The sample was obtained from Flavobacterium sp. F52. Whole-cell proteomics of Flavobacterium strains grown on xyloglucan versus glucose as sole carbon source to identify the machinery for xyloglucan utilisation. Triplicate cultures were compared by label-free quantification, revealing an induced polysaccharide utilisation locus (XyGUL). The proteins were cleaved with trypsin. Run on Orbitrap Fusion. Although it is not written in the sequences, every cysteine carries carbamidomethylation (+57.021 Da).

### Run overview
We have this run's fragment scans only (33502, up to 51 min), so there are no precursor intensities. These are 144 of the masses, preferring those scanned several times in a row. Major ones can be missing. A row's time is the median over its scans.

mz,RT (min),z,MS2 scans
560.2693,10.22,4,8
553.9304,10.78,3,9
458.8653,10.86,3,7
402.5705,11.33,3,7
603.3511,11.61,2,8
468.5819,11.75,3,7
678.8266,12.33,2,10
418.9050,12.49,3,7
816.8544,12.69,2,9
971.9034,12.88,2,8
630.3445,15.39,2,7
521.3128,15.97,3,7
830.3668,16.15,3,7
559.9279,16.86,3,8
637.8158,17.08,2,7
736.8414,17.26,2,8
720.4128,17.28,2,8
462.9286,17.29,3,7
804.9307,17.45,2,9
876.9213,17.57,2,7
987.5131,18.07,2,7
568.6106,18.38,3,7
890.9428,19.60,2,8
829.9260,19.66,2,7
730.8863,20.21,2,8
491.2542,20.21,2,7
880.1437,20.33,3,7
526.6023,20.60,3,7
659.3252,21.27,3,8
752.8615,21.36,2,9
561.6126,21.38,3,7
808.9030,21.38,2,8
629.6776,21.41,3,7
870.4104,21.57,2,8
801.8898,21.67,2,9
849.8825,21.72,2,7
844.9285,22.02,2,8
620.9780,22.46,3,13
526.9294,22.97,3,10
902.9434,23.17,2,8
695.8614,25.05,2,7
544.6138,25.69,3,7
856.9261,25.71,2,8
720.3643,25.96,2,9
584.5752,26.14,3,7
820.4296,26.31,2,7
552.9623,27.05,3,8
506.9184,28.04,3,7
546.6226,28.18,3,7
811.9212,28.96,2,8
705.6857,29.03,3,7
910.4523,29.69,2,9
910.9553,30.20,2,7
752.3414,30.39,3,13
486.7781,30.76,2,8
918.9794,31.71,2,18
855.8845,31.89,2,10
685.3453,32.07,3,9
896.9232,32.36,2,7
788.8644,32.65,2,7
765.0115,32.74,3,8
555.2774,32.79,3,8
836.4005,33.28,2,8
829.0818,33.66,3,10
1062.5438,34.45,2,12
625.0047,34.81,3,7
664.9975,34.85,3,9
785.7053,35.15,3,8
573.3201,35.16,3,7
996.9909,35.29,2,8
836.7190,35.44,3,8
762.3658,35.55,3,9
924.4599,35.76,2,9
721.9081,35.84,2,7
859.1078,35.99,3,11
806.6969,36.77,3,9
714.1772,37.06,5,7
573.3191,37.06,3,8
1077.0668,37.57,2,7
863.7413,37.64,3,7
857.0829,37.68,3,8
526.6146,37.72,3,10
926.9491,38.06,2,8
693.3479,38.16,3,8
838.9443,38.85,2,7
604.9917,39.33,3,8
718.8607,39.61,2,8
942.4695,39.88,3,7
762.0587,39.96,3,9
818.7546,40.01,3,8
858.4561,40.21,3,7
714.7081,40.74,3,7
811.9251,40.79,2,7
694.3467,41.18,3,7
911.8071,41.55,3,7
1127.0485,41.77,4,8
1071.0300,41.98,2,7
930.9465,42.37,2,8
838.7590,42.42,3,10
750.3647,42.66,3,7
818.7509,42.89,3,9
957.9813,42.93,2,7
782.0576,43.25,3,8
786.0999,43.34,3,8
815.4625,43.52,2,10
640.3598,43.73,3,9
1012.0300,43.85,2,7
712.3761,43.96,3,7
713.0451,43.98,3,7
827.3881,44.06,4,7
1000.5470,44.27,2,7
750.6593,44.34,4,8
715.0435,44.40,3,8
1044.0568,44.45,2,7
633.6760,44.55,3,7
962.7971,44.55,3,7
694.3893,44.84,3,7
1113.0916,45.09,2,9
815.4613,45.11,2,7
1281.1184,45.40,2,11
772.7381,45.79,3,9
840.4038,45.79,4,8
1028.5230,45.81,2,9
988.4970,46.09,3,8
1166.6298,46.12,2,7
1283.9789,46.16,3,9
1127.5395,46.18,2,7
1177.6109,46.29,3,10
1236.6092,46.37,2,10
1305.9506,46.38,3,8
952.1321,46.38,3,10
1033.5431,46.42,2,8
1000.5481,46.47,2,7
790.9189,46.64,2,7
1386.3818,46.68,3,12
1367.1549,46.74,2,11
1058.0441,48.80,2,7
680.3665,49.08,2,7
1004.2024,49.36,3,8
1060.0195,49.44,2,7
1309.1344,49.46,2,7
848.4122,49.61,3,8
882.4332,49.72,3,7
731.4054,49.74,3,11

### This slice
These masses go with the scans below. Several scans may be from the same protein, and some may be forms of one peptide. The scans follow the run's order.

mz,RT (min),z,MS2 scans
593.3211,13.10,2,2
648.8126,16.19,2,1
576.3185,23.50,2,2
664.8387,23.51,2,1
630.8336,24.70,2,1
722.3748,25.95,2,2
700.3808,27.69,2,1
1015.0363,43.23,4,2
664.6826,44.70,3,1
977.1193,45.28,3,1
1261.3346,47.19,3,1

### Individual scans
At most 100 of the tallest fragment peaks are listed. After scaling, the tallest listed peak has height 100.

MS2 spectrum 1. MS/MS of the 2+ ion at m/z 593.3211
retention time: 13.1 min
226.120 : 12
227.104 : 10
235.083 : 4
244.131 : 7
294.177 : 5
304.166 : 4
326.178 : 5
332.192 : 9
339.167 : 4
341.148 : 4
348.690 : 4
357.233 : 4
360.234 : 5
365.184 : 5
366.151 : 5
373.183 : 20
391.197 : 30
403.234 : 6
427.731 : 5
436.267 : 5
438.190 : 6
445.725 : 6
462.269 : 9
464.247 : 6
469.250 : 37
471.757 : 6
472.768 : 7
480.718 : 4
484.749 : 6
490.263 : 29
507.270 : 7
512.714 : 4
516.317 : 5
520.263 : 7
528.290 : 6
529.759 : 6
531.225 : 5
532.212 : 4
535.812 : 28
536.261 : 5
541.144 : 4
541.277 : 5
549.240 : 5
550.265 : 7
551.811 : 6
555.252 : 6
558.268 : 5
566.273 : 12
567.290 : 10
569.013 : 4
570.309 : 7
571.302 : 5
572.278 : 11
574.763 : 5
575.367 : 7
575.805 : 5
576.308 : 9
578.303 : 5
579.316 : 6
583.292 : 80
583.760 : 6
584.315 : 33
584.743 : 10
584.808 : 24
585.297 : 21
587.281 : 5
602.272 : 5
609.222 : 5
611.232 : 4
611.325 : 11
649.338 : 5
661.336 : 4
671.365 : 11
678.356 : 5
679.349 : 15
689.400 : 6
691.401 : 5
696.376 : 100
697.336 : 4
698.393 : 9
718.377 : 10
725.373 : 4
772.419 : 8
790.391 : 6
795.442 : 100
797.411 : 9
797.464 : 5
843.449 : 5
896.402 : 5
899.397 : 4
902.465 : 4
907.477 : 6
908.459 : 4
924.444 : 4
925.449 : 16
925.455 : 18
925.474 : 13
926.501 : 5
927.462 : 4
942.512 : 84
Best match: DKFVLNHNAK, 0.99
Matched peaks: 696.376 is y6, 795.442 is y7, 942.512 is y8, 583.292 is y5, 469.250 is y4, 584.315 is precursor-H2O 2+, 391.197 is b3, 490.263 is b4, 535.812 is y9 2+, 584.808 is precursor-NH3 2+, 373.183 is b3-H2O, 679.349 is y6-NH3, 925.474 is y8-NH3, 566.273 is y5-NH3, 226.120 is b2-H2O, 227.104 is b2-NH3, 462.269 is a4, 332.192 is y3, 520.263 is b9 2+, 244.131 is b2, 471.757 is y8 2+, 484.749 is b8 2+, 366.151 is int(NHN), 427.731 is b7 2+, 348.690 is y6 2+

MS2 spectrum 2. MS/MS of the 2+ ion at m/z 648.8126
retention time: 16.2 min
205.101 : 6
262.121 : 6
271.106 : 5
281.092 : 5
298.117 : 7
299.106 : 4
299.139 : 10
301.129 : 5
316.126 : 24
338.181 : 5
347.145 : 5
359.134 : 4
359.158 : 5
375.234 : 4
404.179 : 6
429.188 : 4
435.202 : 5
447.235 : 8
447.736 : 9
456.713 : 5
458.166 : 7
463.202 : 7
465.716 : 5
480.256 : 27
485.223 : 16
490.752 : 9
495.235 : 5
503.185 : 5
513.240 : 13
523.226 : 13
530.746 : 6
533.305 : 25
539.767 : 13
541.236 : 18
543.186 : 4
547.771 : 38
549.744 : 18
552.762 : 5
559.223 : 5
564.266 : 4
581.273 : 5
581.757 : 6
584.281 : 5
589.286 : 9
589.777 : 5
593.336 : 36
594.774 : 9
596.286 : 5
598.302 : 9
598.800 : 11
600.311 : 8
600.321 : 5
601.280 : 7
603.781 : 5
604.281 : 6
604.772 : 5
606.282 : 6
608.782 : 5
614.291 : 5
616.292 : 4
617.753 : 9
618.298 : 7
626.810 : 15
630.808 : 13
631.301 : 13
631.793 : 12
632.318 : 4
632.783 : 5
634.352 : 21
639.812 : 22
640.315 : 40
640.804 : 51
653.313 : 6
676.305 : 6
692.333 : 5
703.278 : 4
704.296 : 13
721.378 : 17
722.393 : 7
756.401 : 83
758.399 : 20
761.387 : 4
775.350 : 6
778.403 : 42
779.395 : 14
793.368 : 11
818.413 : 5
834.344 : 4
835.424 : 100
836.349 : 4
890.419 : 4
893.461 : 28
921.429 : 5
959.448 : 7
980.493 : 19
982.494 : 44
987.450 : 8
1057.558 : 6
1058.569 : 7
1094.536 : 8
Best match: TTNSHYLAAYR, 0.90
Matched peaks: 756.401 is y6, 640.315 is precursor-NH3 2+, 547.771 is y9 2+, 593.336 is y5, 893.461 is y7, 480.256 is y4, 639.812 is precursor-H2O 2+, 980.493 is y8, 541.236 is b5, 513.240 is a5, 704.296 is b6, 523.226 is b5-H2O, 598.800 is y10 2+ M+1, 299.139 is b3-H2O, 589.286 is y10-H2O 2+, 598.302 is y10 2+, 447.736 is y7 2+ M+1, 490.752 is y8 2+, 447.235 is y7 2+, 1094.536 is y9, 959.448 is b9, 404.179 is b4, 262.121 is b5-H2O 2+, 676.305 is a6, 552.762 is b10-H2O 2+, 589.777 is y10-NH3 2+, 338.181 is y2
Likely interfering peptide: NSNFGGSTSAISR (2+, m/z 649.30): 316.126 is b3, 375.234 is y3, 533.305 is y5, 634.352 is y6, 721.378 is y7, 778.403 is y8, 835.424 is y9, 982.494 is y10

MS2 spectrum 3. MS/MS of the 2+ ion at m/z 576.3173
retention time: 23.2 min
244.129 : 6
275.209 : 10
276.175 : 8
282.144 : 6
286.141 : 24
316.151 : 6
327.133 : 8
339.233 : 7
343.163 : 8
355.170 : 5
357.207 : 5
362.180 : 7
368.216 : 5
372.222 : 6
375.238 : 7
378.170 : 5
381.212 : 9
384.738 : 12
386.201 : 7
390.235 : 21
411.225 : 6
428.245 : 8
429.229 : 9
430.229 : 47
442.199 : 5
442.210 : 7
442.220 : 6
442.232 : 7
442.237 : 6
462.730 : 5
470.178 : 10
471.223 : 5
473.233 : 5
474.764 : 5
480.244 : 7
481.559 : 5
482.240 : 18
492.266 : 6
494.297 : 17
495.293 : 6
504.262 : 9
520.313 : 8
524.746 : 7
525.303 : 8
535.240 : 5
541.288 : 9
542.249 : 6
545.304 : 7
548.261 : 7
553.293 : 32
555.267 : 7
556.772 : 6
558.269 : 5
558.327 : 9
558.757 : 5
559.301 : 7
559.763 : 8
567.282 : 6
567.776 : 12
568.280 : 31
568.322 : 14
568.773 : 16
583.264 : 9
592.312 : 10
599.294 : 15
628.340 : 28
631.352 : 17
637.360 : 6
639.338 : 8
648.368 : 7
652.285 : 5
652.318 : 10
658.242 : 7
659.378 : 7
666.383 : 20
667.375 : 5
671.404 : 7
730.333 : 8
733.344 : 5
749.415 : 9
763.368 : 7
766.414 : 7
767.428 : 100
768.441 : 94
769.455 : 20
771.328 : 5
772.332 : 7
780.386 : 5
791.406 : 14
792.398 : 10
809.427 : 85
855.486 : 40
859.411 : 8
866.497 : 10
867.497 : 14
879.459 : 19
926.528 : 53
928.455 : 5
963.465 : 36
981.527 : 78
Best match: GIDVTLYDKK, 0.99
Matched peaks: 767.428 is y6, 981.527 is y8, 553.293 is y4, 286.141 is b3, 390.235 is y3, 666.383 is y5, 275.209 is y2, 866.497 is y7, 749.415 is y6-H2O, 859.411 is b8-H2O, 648.368 is y5-H2O, 316.151 is int(DVT), 372.222 is y3-H2O
Likely interfering peptide: GMGGSMHIFSK (2+, m/z 576.27): 381.212 is y3, 494.297 is y4, 631.352 is y5, 658.242 is b7, 771.328 is b8

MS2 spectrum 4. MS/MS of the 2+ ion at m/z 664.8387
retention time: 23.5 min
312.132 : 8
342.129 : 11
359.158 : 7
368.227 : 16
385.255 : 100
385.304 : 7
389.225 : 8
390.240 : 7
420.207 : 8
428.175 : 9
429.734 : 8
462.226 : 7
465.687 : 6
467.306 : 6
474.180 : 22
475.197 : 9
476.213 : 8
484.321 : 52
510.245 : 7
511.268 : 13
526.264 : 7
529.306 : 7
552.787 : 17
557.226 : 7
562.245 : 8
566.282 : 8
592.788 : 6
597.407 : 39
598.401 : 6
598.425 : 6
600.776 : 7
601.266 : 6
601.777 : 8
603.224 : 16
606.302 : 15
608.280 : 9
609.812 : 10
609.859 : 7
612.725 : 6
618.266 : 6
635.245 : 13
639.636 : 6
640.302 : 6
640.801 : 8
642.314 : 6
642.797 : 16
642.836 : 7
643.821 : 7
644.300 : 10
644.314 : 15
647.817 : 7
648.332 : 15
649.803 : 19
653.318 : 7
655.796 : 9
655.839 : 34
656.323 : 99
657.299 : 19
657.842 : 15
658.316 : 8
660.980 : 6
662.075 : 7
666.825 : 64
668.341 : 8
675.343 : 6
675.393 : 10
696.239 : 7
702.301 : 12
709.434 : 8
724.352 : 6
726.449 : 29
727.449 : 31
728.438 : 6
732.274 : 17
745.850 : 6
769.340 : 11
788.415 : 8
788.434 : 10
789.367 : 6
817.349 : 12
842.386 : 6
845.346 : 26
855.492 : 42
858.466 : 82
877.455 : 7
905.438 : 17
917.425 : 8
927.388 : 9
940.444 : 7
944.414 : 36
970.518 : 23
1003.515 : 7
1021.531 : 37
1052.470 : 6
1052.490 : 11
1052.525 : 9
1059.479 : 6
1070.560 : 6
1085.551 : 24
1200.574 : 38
Best match: KDDDEEIVPLR, 0.99
Matched peaks: 385.255 is y3, 656.323 is precursor-NH3 2+, 484.321 is y4, 855.492 is y7, 597.407 is y5, 1200.574 is y10, 944.414 is b8, 655.839 is precursor-H2O 2+, 726.449 is y6, 845.346 is b7, 1085.551 is y9, 970.518 is y8, 474.180 is b4, 732.274 is b6, 603.224 is b5, 368.227 is y3-NH3, 342.129 is b3-NH3, 927.388 is b8-NH3, 709.434 is y6-NH3, 359.158 is b3

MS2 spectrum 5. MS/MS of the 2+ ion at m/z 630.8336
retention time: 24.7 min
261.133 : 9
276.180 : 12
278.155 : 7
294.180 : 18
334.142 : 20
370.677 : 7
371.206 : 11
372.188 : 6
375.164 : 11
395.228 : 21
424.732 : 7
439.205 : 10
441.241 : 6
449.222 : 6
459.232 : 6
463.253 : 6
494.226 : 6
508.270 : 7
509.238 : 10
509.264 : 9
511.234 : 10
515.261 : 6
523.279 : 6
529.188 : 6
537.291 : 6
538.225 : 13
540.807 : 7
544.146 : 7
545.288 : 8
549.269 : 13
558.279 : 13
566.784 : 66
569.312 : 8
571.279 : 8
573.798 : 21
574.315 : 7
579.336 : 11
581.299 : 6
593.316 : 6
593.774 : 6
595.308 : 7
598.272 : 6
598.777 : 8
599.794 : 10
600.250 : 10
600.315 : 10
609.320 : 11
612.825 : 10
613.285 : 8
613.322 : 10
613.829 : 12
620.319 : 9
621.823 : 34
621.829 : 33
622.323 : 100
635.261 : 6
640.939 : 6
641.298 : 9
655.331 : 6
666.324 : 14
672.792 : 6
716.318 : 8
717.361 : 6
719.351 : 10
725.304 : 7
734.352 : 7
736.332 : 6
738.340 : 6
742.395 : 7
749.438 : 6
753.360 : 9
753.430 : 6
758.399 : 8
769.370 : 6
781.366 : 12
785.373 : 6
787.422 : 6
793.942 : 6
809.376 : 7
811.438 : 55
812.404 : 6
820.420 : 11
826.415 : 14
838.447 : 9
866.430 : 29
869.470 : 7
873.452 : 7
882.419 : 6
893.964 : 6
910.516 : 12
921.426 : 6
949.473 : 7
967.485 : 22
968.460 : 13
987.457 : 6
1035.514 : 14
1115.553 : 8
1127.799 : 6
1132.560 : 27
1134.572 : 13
Best match: KPYNYSITFK, 0.99
Matched peaks: 622.323 is precursor-NH3 2+, 566.784 is y9 2+, 621.829 is precursor-H2O 2+, 866.430 is b7, 1132.560 is y9, 967.485 is b8, 395.228 is y3, 294.180 is y2, 666.324 is b5, 1035.514 is y8, 558.279 is y9-NH3 2+, 549.269 is b9-NH3 2+, 538.225 is int(PYNY), 371.206 is b3-H2O, 375.164 is int(PYN), 753.360 is b6, 838.447 is a7, 1115.553 is y9-NH3, 758.399 is y6, 949.473 is b8-H2O, 372.188 is b3-NH3, 736.332 is b6-NH3, 738.340 is int(PYNYSI)

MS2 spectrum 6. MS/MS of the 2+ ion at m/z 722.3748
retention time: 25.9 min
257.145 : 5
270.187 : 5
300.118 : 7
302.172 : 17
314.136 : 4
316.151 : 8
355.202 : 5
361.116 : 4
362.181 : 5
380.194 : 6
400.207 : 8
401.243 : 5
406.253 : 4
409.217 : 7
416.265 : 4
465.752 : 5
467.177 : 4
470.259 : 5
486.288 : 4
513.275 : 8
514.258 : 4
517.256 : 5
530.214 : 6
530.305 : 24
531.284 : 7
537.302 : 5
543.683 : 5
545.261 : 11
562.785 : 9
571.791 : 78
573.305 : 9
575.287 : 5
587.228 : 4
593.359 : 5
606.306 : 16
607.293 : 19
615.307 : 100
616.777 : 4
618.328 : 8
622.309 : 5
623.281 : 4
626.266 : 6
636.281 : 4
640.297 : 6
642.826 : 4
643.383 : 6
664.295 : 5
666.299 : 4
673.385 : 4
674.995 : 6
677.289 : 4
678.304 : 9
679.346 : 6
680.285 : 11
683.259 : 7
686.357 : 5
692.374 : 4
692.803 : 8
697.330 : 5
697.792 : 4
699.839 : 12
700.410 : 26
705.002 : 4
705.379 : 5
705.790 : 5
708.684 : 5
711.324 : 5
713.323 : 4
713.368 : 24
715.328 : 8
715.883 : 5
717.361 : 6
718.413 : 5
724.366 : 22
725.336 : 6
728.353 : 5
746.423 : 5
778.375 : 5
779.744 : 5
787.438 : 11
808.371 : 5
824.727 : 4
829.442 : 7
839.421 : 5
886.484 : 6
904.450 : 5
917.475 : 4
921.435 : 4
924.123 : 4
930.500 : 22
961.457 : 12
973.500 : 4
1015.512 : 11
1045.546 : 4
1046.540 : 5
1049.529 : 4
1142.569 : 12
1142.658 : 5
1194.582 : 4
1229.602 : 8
Best match: TISPDTEGINQLR, 0.99
Matched peaks: 615.307 is b6, 571.791 is y10 2+, 700.410 is y6, 530.305 is y4, 713.368 is precursor-H2O 2+, 930.500 is y8, 302.172 is b3, 606.306 is y11-H2O 2+, 1142.569 is y10, 562.785 is y10-H2O 2+, 1229.602 is y11, 513.275 is y4-NH3, 300.118 is int(SPD), 829.442 is y7, 643.383 is y5, 1046.540 is y9 M+1, 465.752 is y8 2+, 314.136 is int(PDT), 416.265 is y3, 514.258 is b5, 1045.546 is y9

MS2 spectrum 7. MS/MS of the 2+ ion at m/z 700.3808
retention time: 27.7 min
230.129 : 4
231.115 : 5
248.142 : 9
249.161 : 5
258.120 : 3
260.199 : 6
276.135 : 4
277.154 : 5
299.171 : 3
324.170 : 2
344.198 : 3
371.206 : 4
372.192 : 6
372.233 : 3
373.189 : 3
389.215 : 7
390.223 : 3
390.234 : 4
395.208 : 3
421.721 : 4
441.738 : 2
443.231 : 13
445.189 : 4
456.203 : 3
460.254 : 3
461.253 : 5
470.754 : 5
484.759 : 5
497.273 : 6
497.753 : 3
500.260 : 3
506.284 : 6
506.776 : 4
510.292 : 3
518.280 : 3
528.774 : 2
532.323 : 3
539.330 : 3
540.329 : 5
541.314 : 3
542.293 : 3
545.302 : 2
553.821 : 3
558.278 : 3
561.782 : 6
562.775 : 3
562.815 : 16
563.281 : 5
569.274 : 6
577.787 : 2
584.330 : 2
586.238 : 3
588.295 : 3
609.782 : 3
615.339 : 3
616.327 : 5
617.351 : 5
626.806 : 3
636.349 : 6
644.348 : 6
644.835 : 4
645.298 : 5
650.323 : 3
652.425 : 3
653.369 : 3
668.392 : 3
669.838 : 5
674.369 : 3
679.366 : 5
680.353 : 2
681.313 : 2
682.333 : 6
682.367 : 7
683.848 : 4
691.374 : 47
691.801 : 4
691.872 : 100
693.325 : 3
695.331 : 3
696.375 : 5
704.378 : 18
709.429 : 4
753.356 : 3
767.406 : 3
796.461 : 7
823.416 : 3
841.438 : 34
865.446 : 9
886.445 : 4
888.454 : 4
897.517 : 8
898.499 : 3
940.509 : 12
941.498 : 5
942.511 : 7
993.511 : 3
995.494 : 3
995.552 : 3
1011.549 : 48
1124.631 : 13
Best match: QFIAVHSVEELK, 0.99
Matched peaks: 691.872 is precursor-NH3 2+, 1011.549 is y9, 691.374 is precursor-H2O 2+, 841.438 is y7, 704.378 is y6, 562.815 is y10 2+, 443.231 is b4-NH3, 1124.631 is y10, 940.509 is y8, 865.446 is b8-NH3, 248.142 is a2, 389.215 is b3, 372.192 is b3-NH3, 636.349 is y11 2+, 561.782 is b10-H2O 2+, 260.199 is y2, 497.273 is y9-H2O 2+, 506.284 is y9 2+, 696.375 is b6, 679.366 is b6-NH3, 470.754 is y8 2+, 617.351 is y5, 371.206 is b3-H2O, 276.135 is b2, 445.189 is int(SVEE), 518.280 is y4, 553.821 is y10-H2O 2+, 993.511 is b9-H2O, 258.120 is b2-H2O, 460.254 is b4, 542.293 is b5-NH3, 541.314 is b5-H2O, 823.416 is y7-H2O, 497.753 is b9-NH3 2+, 441.738 is b8 2+

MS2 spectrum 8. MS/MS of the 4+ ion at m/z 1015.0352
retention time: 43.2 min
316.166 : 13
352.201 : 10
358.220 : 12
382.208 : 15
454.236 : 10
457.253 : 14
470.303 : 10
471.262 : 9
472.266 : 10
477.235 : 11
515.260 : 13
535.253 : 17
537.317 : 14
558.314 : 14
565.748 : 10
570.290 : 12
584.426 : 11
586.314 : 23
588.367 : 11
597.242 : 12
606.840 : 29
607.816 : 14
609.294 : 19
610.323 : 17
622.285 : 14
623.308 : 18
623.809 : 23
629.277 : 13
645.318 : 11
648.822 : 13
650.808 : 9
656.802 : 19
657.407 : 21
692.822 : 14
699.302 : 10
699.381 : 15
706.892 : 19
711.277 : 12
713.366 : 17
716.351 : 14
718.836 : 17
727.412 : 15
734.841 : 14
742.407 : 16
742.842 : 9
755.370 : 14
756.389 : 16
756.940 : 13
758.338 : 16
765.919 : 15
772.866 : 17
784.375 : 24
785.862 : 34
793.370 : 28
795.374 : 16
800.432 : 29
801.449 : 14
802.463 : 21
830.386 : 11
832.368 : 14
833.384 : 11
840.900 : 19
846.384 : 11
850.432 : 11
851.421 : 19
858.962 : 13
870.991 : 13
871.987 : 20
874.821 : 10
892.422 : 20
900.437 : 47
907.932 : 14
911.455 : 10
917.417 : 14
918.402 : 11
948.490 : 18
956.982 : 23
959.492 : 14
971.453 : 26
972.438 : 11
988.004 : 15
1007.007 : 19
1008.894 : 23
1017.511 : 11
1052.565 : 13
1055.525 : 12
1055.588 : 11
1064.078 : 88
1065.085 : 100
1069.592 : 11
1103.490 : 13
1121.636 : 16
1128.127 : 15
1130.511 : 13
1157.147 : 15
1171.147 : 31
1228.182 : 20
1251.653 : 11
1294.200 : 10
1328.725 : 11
Best match: TAVMNQANWNLSATTLTLPSGKPFLSTPTTITLNPLDK, 0.60; something else, 0.40
Matched peaks: 1064.078 is y20 2+, 1171.147 is y22 2+, 606.840 is y11 2+, 586.314 is y5, 558.314 is y10 2+, 1328.725 is y25 2+, 830.386 is b8, 699.302 is b7-NH3, 472.266 is y4

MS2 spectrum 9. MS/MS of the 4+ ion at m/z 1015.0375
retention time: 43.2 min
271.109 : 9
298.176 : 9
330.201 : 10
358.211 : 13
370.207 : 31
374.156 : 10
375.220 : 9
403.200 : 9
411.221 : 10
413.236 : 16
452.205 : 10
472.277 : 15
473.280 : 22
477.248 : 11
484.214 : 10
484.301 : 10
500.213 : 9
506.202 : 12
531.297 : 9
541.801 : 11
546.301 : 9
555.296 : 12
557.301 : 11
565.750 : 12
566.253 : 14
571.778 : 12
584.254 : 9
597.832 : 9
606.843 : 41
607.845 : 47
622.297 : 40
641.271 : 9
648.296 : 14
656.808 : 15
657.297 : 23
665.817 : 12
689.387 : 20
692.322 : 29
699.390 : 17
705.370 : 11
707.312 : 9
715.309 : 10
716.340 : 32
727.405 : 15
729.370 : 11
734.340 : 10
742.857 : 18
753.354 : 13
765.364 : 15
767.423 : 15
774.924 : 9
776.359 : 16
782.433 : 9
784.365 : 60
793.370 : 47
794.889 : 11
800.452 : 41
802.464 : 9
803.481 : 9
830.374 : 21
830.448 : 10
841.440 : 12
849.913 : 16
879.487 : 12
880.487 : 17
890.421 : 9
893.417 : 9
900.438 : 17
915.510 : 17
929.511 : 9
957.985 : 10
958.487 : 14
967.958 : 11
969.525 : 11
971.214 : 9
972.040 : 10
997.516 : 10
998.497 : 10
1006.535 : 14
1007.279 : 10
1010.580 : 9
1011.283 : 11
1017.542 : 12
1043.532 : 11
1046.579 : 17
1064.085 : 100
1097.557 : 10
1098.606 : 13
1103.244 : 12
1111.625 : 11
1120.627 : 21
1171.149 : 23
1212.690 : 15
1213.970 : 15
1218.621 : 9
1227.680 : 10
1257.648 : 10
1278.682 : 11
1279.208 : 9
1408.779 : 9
Best match: TAVMNQANWNLSATTLTLPSGKPFLSTPTTITLNPLDK, 0.90
Matched peaks: 1064.085 is y20 2+, 606.843 is y11 2+, 800.452 is y7, 716.340 is b7, 370.207 is int(PSGK), 1171.149 is y22 2+, 830.374 is b8, 1120.627 is y21 2+, 699.390 is y6, 413.236 is int(PTTI), 1212.690 is y11, 472.277 is y4, 1098.606 is y10-NH3, 358.211 is int(PFL), 879.487 is y16 2+, 1111.625 is y21-H2O 2+, 1227.680 is y23 2+, 972.040 is y18 2+, 597.832 is y11-H2O 2+, 298.176 is int(LPS), 403.200 is b4, 500.213 is b5-NH3, 782.433 is y7-H2O, 375.220 is y3

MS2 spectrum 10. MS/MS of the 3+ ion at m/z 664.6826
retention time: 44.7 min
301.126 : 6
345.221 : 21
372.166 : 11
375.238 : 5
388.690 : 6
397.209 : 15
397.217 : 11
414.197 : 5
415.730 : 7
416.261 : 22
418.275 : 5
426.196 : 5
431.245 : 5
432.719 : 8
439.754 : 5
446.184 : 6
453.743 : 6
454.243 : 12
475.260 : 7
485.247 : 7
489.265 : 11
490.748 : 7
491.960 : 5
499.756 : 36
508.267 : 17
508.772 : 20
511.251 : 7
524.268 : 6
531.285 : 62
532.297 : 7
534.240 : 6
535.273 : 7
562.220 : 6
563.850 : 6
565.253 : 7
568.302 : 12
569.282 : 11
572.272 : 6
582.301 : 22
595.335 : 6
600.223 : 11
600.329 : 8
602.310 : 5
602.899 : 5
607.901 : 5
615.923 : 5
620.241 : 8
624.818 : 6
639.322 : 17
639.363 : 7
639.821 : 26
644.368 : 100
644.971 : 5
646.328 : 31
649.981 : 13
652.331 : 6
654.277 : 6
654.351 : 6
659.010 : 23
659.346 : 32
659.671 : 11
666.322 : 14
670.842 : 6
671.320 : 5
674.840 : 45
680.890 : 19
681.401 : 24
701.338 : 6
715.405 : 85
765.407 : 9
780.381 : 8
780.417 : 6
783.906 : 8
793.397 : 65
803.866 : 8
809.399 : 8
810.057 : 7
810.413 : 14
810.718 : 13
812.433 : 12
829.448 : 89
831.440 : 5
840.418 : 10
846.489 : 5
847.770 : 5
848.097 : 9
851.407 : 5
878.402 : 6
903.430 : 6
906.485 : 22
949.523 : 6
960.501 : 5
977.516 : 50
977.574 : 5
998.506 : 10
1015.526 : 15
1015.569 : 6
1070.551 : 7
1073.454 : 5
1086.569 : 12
Best match: FRNDLFIAWNALDALGR, 0.50; FRNDLFLAWNALDALGR, 0.50
Matched peaks, taking the likeliest candidate: 644.368 is y6, 829.448 is y8, 715.405 is y7, 793.397 is b6, 531.285 is y5, 977.516 is b8, 674.840 is b11 2+, 499.756 is y9-NH3 2+, 659.346 is precursor-NH3 3+ M+1, 646.328 is b5, 639.821 is b10 2+ M+1, 659.010 is precursor-NH3 3+, 582.301 is b9 2+, 906.485 is b7, 416.261 is y4, 345.221 is y3, 508.772 is y9 2+ M+1, 639.322 is b10 2+, 508.267 is y9 2+, 1015.526 is y9, 666.322 is b11-NH3 2+, 812.433 is y8-NH3, 1086.569 is y10, 372.166 is int(AWN), 489.265 is b8 2+, 998.506 is y9-NH3, 780.381 is b13-NH3 2+, 600.329 is y11 2+, 535.273 is y10-NH3 2+, 485.247 is int(IAWN), 388.690 is b6-NH3 2+, 453.743 is b7 2+, 949.523 is a8, 301.126 is int(WN), 960.501 is b8-NH3, 414.197 is int(NALD)

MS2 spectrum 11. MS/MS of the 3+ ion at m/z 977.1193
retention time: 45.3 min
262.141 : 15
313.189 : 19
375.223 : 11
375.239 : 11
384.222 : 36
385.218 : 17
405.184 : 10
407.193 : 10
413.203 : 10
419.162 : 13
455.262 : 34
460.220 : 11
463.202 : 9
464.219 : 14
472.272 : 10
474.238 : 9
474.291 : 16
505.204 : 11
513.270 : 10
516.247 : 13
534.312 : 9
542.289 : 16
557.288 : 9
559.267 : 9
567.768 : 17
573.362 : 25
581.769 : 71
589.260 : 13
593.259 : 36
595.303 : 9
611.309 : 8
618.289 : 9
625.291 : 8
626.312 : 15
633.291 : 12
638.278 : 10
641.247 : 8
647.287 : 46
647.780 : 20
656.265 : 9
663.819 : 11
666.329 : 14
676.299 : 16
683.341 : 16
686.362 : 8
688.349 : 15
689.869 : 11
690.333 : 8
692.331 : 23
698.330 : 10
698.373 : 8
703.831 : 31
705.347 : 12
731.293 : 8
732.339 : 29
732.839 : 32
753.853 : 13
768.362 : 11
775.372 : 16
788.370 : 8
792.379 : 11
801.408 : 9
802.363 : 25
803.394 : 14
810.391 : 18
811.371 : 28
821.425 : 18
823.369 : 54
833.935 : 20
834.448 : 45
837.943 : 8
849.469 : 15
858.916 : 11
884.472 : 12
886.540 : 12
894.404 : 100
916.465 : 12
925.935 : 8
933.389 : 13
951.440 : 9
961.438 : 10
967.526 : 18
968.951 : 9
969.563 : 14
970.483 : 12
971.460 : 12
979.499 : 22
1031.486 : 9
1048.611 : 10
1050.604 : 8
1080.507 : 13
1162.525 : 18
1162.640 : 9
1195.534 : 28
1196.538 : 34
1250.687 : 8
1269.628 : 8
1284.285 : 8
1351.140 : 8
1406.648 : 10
Best match: TELEKSDIDMMIGASLDSVAMVEGEMK, 0.99
Matched peaks: 894.404 is y8, 581.769 is b10 2+, 823.369 is y7, 647.287 is b11 2+, 593.259 is y5, 1196.538 is y11 M+1, 732.839 is b13 2+ M+1, 703.831 is b12 2+, 732.339 is b13 2+, 1195.534 is y11, 811.371 is b15 2+, 802.363 is b15-H2O 2+, 692.331 is y6, 810.391 is y16-NH3 2+, 1162.525 is b10, 688.349 is b6, 464.219 is y4, 516.247 is b9 2+, 753.853 is y15-NH3 2+, 1080.507 is y10, 589.260 is y11-H2O 2+, 916.465 is b8, 971.460 is precursor-NH3 3+, 858.916 is b16-H2O 2+, 1406.648 is b12, 638.278 is b11-H2O 2+, 698.330 is y13 2+, 407.193 is y3, 968.951 is b18 2+, 1031.486 is b9
Likely interfering peptide: AAVAAASYSNYQAIVVLDK (2+, m/z 977.52): 262.141 is y2, 313.189 is b4, 375.223 is y3, 384.222 is b5, 455.262 is b6, 474.291 is y4, 542.289 is b7, 573.362 is y5, 1162.640 is y10

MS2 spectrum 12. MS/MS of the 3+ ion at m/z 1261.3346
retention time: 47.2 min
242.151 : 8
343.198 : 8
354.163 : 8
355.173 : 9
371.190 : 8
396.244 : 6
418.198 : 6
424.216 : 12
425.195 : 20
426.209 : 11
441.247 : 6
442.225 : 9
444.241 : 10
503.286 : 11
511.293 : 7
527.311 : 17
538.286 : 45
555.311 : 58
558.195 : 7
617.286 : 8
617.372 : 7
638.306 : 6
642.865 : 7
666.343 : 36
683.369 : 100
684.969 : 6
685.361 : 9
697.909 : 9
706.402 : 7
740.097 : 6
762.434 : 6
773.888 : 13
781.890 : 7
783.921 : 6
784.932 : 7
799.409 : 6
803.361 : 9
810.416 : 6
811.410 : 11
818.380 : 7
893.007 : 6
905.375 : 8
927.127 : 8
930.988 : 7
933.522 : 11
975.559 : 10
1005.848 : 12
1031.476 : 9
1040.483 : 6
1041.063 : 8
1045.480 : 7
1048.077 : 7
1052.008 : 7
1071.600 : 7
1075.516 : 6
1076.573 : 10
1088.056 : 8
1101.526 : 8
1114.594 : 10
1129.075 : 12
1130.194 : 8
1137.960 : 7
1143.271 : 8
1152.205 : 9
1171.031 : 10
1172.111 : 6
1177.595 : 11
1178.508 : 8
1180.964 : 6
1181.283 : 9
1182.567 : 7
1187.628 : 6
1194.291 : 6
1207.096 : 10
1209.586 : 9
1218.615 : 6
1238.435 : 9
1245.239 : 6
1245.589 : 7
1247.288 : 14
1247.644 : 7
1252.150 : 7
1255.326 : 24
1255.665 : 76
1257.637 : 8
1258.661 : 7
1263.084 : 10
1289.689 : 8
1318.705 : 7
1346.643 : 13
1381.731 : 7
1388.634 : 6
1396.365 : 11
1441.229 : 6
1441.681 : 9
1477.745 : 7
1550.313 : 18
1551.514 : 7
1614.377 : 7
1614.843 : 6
Best match: QIEAIQPEIVIIDSIQTLHTDYIESTAGSISQIR, 0.40; something else, 0.60
Matched peaks: 683.369 is b6, 1255.665 is precursor-NH3 3+, 555.311 is b5, 538.286 is b5-NH3, 666.343 is b6-NH3, 1255.326 is precursor-H2O 3+, 425.195 is b4-NH3, 1550.313 is y28 2+, 424.216 is b4-H2O, 503.286 is y4, 442.225 is b4, 1209.586 is y22-NH3 2+, 343.198 is a3, 354.163 is b3-NH3, 371.190 is b3, 242.151 is b2, 1052.008 is y19-NH3 2+, 1071.600 is b19 2+, 1252.150 is b22-H2O 2+

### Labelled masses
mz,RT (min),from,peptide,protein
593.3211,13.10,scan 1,DKFVLNHNAK,-
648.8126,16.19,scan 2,TTNSHYLAAYR,-
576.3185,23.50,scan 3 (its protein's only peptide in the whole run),GIDVTLYDKK,LPS export ABC transporter protein LptC (A0ABY0L964) (rests on one peptide)
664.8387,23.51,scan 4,KDDDEEIVPLR,-
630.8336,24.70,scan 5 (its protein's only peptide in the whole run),KPYNYSITFK,Outer membrane lipoprotein carrier protein (A0ABY0LBJ6) (rests on one peptide)
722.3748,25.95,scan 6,TISPDTEGINQLR,-
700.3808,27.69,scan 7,QFIAVHSVEELK,-
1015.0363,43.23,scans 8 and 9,TAVMNQANWNLSATTLTLPSGKPFLSTPTTITLNPLDK,-
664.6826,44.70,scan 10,FRNDLFIAWNALDALGR (I or L uncertain),tRNA uridine(34) hydroxylase (A0AAC9D181)
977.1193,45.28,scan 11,TELEKSDIDMMIGASLDSVAMVEGEMK,-
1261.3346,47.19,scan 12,QIEAIQPEIVIIDSIQTLHTDYIESTAGSISQIR (only a guess),-